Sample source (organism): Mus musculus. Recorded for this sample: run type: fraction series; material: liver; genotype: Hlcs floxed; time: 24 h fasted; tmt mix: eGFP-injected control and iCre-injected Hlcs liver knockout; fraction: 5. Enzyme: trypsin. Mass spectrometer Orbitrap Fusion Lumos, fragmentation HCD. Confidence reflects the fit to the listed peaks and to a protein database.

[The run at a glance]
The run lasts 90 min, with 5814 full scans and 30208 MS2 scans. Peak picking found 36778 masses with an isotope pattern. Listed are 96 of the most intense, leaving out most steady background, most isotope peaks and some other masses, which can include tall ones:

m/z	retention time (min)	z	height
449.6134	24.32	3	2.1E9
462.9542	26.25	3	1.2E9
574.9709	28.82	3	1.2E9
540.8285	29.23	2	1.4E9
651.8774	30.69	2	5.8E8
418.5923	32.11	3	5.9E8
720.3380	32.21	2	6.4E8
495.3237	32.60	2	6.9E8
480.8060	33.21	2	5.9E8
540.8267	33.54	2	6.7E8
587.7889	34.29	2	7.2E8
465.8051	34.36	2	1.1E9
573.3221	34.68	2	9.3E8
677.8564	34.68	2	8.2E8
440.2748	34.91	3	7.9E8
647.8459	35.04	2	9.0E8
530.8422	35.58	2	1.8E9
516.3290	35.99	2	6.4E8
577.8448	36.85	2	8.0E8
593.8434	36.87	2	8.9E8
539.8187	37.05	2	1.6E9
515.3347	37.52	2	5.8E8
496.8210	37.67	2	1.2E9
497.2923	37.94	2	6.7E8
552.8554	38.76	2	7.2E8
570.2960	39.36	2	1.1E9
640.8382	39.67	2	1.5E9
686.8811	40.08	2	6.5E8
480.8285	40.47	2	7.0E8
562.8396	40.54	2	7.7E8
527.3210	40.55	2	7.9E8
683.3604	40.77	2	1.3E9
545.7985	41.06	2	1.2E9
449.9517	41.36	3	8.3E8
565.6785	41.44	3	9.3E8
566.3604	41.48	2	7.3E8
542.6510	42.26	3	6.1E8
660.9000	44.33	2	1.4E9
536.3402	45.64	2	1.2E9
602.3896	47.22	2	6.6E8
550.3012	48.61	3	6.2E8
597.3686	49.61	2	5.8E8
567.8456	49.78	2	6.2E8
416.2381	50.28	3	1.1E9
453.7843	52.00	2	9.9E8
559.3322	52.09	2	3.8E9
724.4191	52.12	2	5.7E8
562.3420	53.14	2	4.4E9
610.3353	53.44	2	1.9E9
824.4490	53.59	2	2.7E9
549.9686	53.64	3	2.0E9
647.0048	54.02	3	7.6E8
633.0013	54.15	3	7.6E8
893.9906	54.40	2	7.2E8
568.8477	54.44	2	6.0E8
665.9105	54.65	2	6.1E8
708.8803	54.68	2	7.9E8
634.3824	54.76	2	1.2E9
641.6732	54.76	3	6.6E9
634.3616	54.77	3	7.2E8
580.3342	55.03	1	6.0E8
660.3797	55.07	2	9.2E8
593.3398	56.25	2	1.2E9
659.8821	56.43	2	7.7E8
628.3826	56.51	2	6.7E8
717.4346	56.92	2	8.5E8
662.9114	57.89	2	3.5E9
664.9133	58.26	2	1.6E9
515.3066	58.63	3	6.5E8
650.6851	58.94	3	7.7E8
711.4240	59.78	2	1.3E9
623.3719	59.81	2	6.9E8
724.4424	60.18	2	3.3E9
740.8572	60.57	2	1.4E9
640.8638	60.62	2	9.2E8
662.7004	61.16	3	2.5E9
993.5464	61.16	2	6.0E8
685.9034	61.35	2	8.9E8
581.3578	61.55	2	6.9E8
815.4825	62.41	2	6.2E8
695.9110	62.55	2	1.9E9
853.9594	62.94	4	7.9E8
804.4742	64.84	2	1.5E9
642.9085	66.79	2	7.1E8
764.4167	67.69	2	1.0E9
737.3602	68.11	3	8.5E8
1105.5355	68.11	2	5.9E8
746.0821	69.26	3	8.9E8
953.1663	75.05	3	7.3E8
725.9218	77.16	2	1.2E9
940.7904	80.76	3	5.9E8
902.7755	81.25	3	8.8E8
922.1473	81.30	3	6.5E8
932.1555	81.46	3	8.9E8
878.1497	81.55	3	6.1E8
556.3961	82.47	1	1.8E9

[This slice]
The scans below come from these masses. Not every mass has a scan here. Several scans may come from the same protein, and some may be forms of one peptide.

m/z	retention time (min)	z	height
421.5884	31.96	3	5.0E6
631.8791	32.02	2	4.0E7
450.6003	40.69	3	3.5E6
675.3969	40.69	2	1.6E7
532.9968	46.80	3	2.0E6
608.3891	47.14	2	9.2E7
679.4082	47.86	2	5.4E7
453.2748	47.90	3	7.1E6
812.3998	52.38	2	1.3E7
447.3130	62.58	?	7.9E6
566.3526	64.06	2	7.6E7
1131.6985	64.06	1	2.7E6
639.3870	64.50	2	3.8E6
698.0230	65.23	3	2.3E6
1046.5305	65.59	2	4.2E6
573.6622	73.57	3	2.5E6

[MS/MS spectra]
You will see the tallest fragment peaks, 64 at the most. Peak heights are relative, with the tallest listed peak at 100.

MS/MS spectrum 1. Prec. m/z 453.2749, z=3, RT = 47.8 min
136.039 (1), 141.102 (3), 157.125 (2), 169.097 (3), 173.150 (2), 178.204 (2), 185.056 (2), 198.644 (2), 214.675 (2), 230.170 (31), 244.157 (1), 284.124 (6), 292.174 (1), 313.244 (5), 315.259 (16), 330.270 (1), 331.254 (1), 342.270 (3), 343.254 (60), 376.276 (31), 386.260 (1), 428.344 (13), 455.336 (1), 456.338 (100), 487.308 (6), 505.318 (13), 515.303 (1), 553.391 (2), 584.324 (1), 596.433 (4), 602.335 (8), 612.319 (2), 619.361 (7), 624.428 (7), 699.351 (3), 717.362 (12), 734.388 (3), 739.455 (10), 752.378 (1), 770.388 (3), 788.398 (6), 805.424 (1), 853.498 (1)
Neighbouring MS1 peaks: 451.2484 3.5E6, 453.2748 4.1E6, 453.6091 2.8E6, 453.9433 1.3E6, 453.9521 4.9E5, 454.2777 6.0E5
Leading candidate: [+229.1629]-LIPADNEK[+229.1629] [secure, 99%]
From: Dihydrolipoyllysine-residue acetyltransferase component of pyruvate dehydrogenase complex, mitochondrial (Dlat, Q8BMF4)
Assigned peaks: PA-CO internal at 141.102, PA internal at 169.097, cleaved tag at 230.170, y2-H2O^2+ at 244.157, PAD internal at 284.124, a1 at 315.259, b1 at 343.254, y1 at 376.276, a2 at 428.344, b2 at 456.338, y2-H2O at 487.308, y2 at 505.318, b3 at 553.391, a4 at 596.433, y3-NH3 at 602.335, y3 at 619.361, b4 at 624.428, y4-NH3 at 717.362, y4 at 734.388, b5 at 739.455, y5-NH3 at 788.398, y5 at 805.424, b6 at 853.498

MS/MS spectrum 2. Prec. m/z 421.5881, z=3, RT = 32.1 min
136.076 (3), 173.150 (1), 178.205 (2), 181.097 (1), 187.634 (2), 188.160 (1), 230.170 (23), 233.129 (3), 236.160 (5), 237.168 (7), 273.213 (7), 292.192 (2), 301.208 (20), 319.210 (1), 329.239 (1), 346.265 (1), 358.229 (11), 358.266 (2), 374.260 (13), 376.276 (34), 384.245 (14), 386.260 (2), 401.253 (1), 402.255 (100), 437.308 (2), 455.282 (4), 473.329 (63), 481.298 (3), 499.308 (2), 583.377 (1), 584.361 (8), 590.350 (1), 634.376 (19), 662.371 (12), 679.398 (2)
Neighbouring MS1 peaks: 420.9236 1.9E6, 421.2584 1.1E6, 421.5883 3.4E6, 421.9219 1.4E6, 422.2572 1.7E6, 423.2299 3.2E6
Leading candidate: [+229.1629]-ATPYQPK[+229.1629] [secure, 99%]
From: Dihydropyrimidine dehydrogenase [NADP(+)] (Dpyd, Q8CHR6)
Assigned peaks: Y immonium at 136.076, cleaved tag at 230.170, y2^2+ at 237.168, a1 at 273.213, b1 at 301.208, y1-H2O at 358.266, a2 at 374.260, y1 at 376.276, b2-H2O at 384.245, b2 at 402.255, y2 at 473.329, b3-H2O at 481.298, b3 at 499.308, y3-H2O at 583.377, y3-NH3 at 584.361, a4 at 634.376, b4 at 662.371

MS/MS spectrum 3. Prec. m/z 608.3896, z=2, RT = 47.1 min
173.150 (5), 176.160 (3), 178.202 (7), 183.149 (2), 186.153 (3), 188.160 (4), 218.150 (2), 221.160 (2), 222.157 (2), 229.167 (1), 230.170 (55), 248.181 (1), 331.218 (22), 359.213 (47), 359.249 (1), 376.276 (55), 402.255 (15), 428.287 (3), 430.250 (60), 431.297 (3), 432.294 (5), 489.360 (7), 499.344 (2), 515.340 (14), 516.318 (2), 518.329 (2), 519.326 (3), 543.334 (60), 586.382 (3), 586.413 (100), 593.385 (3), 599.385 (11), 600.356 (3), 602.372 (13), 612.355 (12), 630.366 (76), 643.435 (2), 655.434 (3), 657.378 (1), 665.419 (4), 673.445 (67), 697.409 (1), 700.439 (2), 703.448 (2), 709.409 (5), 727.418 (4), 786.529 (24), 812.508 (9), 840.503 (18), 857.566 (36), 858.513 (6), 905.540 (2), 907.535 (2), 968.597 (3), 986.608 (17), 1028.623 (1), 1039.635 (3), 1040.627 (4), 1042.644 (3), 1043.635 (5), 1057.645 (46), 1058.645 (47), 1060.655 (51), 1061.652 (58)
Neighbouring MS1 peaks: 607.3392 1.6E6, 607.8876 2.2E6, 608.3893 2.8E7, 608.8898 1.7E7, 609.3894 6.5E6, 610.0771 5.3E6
Leading candidate: [+229.1629]-EALSPIK[+229.1629] [secure, 98%]
From: Dihydropyrimidine dehydrogenase [NADP(+)] (Dpyd, Q8CHR6) (or a close relative)
Assigned peaks: cleaved tag at 230.170, a1 at 331.218, b1 at 359.213, y1-NH3 at 359.249, y1 at 376.276, a2 at 402.255, b2 at 430.250, y2 at 489.360, a3 at 515.340, b3 at 543.334, y3 at 586.413, p-H2O^2+ at 599.385, a4 at 602.372, b4-H2O at 612.355, b4 at 630.366, y4-H2O at 655.434, y4 at 673.445, b5-H2O at 709.409, b5 at 727.418, y5 at 786.529, a6 at 812.508, b6 at 840.503, y6 at 857.566

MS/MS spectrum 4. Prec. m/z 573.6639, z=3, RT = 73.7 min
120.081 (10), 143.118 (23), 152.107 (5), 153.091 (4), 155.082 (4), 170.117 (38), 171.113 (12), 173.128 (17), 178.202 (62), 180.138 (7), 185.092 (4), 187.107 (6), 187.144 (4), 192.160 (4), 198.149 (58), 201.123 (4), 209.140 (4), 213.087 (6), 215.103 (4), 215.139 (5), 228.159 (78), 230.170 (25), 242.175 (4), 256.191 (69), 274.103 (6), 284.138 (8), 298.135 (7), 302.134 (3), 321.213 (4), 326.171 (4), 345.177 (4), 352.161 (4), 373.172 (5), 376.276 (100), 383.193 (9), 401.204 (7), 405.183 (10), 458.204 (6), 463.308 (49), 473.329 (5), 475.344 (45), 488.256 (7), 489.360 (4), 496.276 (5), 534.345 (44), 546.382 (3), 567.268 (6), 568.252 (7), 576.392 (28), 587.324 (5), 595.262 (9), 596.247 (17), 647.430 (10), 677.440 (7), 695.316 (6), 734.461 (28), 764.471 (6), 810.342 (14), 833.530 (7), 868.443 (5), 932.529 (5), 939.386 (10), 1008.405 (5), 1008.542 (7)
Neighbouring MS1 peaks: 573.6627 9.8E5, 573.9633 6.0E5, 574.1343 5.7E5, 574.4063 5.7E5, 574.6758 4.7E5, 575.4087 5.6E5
Leading candidate: GLETIASDVVSLASK[+229.1629] [secure, 99%]
From: Dihydrolipoyllysine-residue acetyltransferase component of pyruvate dehydrogenase complex, mitochondrial (Dlat, Q8BMF4)
Assigned peaks: a2 at 143.118, b2 at 171.113, cleaved tag at 230.170, ASD internal at 274.103, SDV internal at 302.134, ASDV internal at 373.172, y1 at 376.276, b4-H2O at 383.193, b4 at 401.204, y2 at 463.308, b5-H2O at 496.276, y3 at 534.345, y4 at 647.430, y5 at 734.461, y6 at 833.530, b9-H2O at 868.443

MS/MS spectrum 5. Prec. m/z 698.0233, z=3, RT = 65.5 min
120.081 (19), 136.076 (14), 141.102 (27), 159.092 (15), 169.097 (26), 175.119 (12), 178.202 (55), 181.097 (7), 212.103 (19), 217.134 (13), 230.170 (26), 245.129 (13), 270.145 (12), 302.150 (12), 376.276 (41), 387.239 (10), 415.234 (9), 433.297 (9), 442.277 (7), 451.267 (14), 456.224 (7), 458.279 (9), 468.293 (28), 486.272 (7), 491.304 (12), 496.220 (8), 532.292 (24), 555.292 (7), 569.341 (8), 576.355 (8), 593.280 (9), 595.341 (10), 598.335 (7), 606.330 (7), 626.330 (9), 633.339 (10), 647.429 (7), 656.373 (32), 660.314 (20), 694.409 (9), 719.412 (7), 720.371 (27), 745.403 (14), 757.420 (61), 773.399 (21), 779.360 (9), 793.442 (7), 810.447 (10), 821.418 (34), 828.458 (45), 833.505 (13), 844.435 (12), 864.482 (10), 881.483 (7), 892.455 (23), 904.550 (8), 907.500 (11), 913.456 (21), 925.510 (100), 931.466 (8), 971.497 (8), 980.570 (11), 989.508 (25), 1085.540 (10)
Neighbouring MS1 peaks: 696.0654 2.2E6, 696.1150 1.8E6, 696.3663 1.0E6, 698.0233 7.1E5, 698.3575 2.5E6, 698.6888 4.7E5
Leading candidate: FPNPFGLASATPATSTPM[+15.9949]IR [probable, 95%]
From: Dihydropyrimidine dehydrogenase [NADP(+)] (Dpyd, Q8CHR6)
Assigned peaks: F immonium at 120.081, y1 at 175.119, a2 at 217.134, b2 at 245.129, ATP internal at 270.145, PFG internal at 302.150, PFGL internal at 415.234, b4 at 456.224, y4-CH4SO at 468.293, PFGLA internal at 486.272, y4 at 532.292, y5-CH4SO at 569.341, PNPFGL internal at 626.330, y5 at 633.339, y6-CH4SO at 656.373, b6 at 660.314, y6 at 720.371, a7 at 745.403, y7-CH4SO at 757.420, b7 at 773.399, y7 at 821.418, y8-CH4SO at 828.458, b8 at 844.435, y8 at 892.455, b9-H2O at 913.456, y9-CH4SO at 925.510, b9 at 931.466, y9-H2O at 971.497, y9 at 989.508, b11-H2O at 1085.540

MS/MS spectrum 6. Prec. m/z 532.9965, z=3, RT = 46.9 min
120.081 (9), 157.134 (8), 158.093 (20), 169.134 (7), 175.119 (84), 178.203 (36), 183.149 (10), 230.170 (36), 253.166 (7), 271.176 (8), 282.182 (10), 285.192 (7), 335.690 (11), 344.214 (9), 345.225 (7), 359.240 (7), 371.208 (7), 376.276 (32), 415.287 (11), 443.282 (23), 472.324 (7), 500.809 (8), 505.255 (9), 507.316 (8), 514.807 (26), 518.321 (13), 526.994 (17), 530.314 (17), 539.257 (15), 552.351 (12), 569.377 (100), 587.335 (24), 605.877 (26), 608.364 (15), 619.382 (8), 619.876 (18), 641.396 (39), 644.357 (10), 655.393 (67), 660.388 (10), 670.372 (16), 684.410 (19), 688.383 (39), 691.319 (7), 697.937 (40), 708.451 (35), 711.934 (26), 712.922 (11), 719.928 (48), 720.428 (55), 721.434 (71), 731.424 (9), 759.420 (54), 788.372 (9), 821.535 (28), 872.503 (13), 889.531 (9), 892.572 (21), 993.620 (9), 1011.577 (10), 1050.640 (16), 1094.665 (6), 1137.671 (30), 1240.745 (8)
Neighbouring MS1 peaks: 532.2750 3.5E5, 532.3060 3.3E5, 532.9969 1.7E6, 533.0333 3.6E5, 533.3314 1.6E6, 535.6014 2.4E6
Leading candidate: [+229.1629]-GGVSGTAIRPIALR [secure, 99%]
From: Dihydropyrimidine dehydrogenase [NADP(+)] (Dpyd, Q8CHR6)
Assigned peaks: y1-NH3 at 158.093, y1 at 175.119, cleaved tag at 230.170, y2-NH3 at 271.176, PIA internal at 282.182, y5^2+ at 285.192, b2 at 344.214, y3 at 359.240, a3 at 415.287, b3 at 443.282, y4 at 472.324, b9^2+ at 514.807, p-H2O^3+ at 526.994, b4 at 530.314, y5-NH3 at 552.351, y5 at 569.377, b5 at 587.335, b11^2+ at 619.876, b12^2+ at 655.393, a6 at 660.388, b6-H2O at 670.372, b6 at 688.383, y6-NH3 at 708.451, b13^2+ at 711.934, a7 at 731.424, b7 at 759.420, y7-NH3 at 821.535, b8 at 872.503, y8-NH3 at 892.572, y9-NH3 at 993.620, b9-NH3 at 1011.577, y10-NH3 at 1050.640, y11-NH3 at 1137.671

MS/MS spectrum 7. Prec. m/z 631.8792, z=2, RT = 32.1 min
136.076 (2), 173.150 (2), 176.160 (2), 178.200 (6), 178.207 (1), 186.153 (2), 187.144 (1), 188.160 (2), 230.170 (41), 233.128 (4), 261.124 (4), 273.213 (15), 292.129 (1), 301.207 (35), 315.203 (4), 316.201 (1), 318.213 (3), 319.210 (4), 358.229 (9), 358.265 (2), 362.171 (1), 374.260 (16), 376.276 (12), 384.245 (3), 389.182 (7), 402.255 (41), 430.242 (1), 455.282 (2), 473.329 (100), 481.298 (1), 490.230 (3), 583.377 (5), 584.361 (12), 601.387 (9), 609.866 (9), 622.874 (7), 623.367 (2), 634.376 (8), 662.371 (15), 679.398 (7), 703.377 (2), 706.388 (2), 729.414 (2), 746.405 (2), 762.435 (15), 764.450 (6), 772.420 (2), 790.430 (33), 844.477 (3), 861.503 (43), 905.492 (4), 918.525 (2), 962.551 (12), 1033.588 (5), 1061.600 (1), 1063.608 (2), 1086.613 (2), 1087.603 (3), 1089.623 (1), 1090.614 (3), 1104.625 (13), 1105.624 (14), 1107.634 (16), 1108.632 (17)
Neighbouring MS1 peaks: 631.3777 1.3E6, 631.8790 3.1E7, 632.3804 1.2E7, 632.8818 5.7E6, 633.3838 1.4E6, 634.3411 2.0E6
The same neutral mass as scan 2, in a different charge state and at about the same time. Shared peaks include scan 2's b1, b2, b4, y1 and y2.
Leading candidate: [+229.1629]-ATPYQPK[+229.1629] [secure, 99%]
From: Dihydropyrimidine dehydrogenase [NADP(+)] (Dpyd, Q8CHR6)
Assigned peaks: Y immonium at 136.076, cleaved tag at 230.170, PY-CO internal at 233.128, PY internal at 261.124, a1 at 273.213, YQ internal at 292.129, b1 at 301.207, y1-H2O at 358.265, TPY internal at 362.171, a2 at 374.260, y1 at 376.276, b2-H2O at 384.245, PYQ internal at 389.182, b2 at 402.255, y2 at 473.329, b3-H2O at 481.298, TPYQ internal at 490.230, y3-H2O at 583.377, y3-NH3 at 584.361, y3 at 601.387, p-H2O^2+ at 622.874, p-NH3^2+ at 623.367, a4 at 634.376, b4 at 662.371, a5 at 762.435, y4 at 764.450, b5-H2O at 772.420, b5 at 790.430, y5-NH3 at 844.477, y5 at 861.503, y6 at 962.551

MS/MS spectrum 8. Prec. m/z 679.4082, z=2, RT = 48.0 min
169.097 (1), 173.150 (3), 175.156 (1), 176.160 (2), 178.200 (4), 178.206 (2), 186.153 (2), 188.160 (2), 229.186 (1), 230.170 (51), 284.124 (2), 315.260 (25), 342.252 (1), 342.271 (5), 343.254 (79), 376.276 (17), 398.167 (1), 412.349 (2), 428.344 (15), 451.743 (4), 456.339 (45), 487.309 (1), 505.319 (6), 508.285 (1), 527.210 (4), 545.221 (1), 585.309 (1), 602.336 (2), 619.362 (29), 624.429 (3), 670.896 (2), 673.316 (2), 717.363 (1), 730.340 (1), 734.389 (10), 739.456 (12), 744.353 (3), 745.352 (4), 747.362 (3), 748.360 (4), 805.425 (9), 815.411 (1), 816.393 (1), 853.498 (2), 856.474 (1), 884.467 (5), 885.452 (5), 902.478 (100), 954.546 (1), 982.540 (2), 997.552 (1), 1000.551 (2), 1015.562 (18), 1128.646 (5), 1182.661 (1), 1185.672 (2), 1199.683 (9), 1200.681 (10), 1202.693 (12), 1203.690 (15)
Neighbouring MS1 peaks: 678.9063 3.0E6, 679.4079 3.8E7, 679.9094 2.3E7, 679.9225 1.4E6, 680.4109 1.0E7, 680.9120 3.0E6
The same neutral mass as scan 1, at another charge and at about the same time. Recurring here: scan 1's b4, b5, b6, y1, y2, y3, y4 and y5.
Leading candidate: [+229.1629]-LIPADNEK[+229.1629] [secure, 99%]
From: Dihydrolipoyllysine-residue acetyltransferase component of pyruvate dehydrogenase complex, mitochondrial (Dlat, Q8BMF4)
Assigned peaks: PA internal at 169.097, cleaved tag at 230.170, PAD internal at 284.124, a1 at 315.260, b1 at 343.254, y1 at 376.276, PADN internal at 398.167, a2 at 428.344, y6^2+ at 451.743, b2 at 456.339, y2-H2O at 487.309, y2 at 505.319, y7^2+ at 508.285, PADNE internal at 527.210, y3-NH3 at 602.336, y3 at 619.362, b4 at 624.429, p-NH3^2+ at 670.896, y4-NH3 at 717.363, y4 at 734.389, b5 at 739.456, y5 at 805.425, b6 at 853.498, y6-H2O at 884.467, y6-NH3 at 885.452, y6 at 902.478, a7 at 954.546, b7 at 982.540, y7-H2O at 997.552, y7 at 1015.562

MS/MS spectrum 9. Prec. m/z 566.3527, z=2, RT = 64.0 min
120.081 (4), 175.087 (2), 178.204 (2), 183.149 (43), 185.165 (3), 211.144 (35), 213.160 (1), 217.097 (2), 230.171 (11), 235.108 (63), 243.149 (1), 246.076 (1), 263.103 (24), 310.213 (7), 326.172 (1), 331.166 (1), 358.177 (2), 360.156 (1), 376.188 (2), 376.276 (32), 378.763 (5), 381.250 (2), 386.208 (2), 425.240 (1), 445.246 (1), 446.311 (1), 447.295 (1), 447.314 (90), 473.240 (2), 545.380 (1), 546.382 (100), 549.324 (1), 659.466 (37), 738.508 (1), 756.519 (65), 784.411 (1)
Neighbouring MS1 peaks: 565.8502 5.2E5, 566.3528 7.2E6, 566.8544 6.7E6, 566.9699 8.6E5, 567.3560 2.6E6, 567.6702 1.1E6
Leading candidate: DFLPLVAK[+229.1629] [secure, 99%]
From: Dihydropyrimidine dehydrogenase [NADP(+)] (Dpyd, Q8CHR6)
Assigned peaks: F immonium at 120.081, LP-CO internal at 183.149, LV-CO internal at 185.165, LP internal at 211.144, LV internal at 213.160, cleaved tag at 230.171, a2 at 235.108, b2 at 263.103, PLV internal at 310.213, b3-H2O at 358.177, b3 at 376.188, y1 at 376.276, y5^2+ at 378.763, PLVA internal at 381.250, a4 at 445.246, y2 at 447.314, b4 at 473.240, y3 at 546.382, y4 at 659.466, y5 at 756.519

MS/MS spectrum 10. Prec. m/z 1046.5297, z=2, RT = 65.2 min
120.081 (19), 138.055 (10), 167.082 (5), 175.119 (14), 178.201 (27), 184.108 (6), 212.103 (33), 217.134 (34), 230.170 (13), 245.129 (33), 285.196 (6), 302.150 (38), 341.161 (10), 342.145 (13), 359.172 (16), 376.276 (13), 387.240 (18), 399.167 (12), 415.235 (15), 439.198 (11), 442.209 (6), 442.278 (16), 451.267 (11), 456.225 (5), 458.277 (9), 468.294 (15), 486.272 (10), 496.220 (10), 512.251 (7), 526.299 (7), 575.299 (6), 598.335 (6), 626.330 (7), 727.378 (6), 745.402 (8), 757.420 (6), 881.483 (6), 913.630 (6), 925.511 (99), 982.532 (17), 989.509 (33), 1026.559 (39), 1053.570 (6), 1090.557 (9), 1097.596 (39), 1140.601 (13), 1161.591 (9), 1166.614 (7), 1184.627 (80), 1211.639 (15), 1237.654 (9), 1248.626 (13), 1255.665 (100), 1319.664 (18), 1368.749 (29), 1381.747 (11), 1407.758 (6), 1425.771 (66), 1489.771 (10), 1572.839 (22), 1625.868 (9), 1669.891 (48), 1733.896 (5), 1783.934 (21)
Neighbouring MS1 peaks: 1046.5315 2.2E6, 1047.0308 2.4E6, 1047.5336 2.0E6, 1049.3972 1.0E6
The same neutral mass as scan 5, at another charge and at about the same time. The peaks in common include scan 5's b2, b4, y1 and y9.
Leading candidate: FPNPFGLASATPATSTPM[+15.9949]IR [probable, 90%]
From: Dihydropyrimidine dehydrogenase [NADP(+)] (Dpyd, Q8CHR6)
Assigned peaks: F immonium at 120.081, y1 at 175.119, a2 at 217.134, b2 at 245.129, PFG internal at 302.150, b3-H2O at 341.161, b3-NH3 at 342.145, b3 at 359.172, PFGL internal at 415.235, b4-NH3 at 439.198, b4 at 456.225, y4-CH4SO at 468.294, PFGLA internal at 486.272, PNPFGL internal at 626.330, y7-CH4SO at 757.420, y9-CH4SO at 925.511, y9 at 989.509, y10-CH4SO at 1026.559, y10 at 1090.557, y11-CH4SO at 1097.596, y11 at 1161.591, y12-CH4SO at 1184.627, y12 at 1248.626, y13-CH4SO at 1255.665, y13 at 1319.664, y14-CH4SO at 1368.749, y15-CH4SO at 1425.771, y15 at 1489.771, y16-CH4SO at 1572.839, y17-CH4SO at 1669.891, y17 at 1733.896, y18-CH4SO at 1783.934

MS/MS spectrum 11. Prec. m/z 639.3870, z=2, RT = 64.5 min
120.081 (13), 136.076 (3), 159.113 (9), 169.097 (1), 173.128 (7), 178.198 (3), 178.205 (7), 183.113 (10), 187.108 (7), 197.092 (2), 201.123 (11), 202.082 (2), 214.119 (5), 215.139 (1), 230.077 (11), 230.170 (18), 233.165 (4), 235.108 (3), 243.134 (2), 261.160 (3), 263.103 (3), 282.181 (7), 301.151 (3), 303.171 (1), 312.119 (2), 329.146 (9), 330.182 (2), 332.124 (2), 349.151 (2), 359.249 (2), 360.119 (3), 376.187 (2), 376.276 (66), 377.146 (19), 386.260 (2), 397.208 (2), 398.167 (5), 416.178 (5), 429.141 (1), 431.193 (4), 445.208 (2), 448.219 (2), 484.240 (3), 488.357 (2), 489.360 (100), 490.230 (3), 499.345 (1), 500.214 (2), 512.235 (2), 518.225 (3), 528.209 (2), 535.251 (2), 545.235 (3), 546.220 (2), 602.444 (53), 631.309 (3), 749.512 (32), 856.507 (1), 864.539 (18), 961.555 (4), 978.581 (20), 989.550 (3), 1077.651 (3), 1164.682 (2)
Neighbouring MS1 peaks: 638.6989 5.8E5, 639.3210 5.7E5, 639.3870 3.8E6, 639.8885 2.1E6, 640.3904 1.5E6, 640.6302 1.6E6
Leading candidate: ISVNDFIIK[+229.1629] [secure, 99%]
From: Dihydrolipoyllysine-residue acetyltransferase component of pyruvate dehydrogenase complex, mitochondrial (Dlat, Q8BMF4)
Assigned peaks: F immonium at 120.081, SV-CO internal at 159.113, SV-H2O internal at 169.097, a2 at 173.128, b2-H2O at 183.113, SV internal at 187.108, b2 at 201.123, ND-CO internal at 202.082, VN internal at 214.119, ND internal at 230.077, cleaved tag at 230.170, FI-CO internal at 233.165, DF-CO internal at 235.108, FI internal at 261.160, DF internal at 263.103, b3-H2O at 282.181, SVN internal at 301.151, VND internal at 329.146, y1-NH3 at 359.249, DFI internal at 376.187, y1 at 376.276, NDF internal at 377.146, b4-NH3 at 397.208, SVND internal at 416.178, y2 at 489.360, NDFI internal at 490.230, b5-NH3 at 512.235, y3 at 602.444, y4 at 749.512, y5 at 864.539, y6-NH3 at 961.555, y6 at 978.581, y7 at 1077.651, y8 at 1164.682

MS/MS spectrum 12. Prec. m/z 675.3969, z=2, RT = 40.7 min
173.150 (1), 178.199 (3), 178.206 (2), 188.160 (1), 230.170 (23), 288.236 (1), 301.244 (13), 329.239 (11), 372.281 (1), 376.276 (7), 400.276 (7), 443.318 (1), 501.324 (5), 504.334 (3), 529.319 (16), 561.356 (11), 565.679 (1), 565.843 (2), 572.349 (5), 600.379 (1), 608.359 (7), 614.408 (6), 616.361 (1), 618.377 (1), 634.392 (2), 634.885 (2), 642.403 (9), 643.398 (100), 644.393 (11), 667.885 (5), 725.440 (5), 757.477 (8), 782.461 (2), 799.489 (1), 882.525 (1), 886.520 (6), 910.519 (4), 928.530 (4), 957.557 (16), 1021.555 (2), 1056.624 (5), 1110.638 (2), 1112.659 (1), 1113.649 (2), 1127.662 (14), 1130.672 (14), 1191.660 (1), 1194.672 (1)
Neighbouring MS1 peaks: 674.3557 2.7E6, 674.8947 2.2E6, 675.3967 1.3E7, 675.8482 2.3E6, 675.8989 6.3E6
Leading candidate: [+229.1629]-VAELM[+15.9949]GQK[+229.1629] [secure, 99%]
From: Dihydropyrimidine dehydrogenase [NADP(+)] (Dpyd, Q8CHR6)
Assigned peaks: cleaved tag at 230.170, a1 at 301.244, b1 at 329.239, a2 at 372.281, y1 at 376.276, b2 at 400.276, a3 at 501.324, y2 at 504.334, b3 at 529.319, y3 at 561.356, a4 at 614.408, b4 at 642.403, p-CH4SO^2+ at 643.398, y4-CH4SO at 644.393, b5-CH4SO at 725.440, y5-CH4SO at 757.477, b6-CH4SO at 782.461, y6-CH4SO at 886.520, b7-CH4SO at 910.519, y7-CH4SO at 957.557, y7 at 1021.555

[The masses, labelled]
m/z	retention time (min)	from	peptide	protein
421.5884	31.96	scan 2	[+229.1629]-ATPYQPK[+229.1629]	Dpyd
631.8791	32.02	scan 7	[+229.1629]-ATPYQPK[+229.1629]	Dpyd
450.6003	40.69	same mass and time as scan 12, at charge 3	[+229.1629]-VAELM[+15.9949]GQK[+229.1629]	Dpyd
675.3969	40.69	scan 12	[+229.1629]-VAELM[+15.9949]GQK[+229.1629]	Dpyd
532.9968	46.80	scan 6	[+229.1629]-GGVSGTAIRPIALR	Dpyd
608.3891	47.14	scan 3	[+229.1629]-EALSPIK[+229.1629]	Dpyd (or a close relative)
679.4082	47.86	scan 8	[+229.1629]-LIPADNEK[+229.1629]	Dlat
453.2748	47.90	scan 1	[+229.1629]-LIPADNEK[+229.1629]	Dlat
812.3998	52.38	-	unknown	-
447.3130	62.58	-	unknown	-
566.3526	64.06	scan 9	DFLPLVAK[+229.1629]	Dpyd
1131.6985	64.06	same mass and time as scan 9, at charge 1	DFLPLVAK[+229.1629]	Dpyd
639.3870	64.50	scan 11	ISVNDFIIK[+229.1629]	Dlat
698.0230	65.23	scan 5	FPNPFGLASATPATSTPM[+15.9949]IR	Dpyd
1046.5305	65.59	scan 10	FPNPFGLASATPATSTPM[+15.9949]IR	Dpyd
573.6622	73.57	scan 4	GLETIASDVVSLASK[+229.1629]	Dlat

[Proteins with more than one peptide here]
- Scans 1, 4, 8 and 11: 3 peptides of Dihydrolipoyllysine-residue acetyltransferase component of pyruvate dehydrogenase complex, mitochondrial (Dlat, Q8BMF4). These scans cover residues 469-477, 528-542 and 592-599 of its 642 residues.
- Scans 2, 3, 5, 6, 7, 9, 10 and 12: 6 peptides of Dihydropyrimidine dehydrogenase [NADP(+)] (Dpyd, Q8CHR6). These scans cover residues 308-315, 449-455, 542-561, 763-776, 868-875 and 1008-1014 of its 1025 residues. 1 of the peptides could also come from a close relative.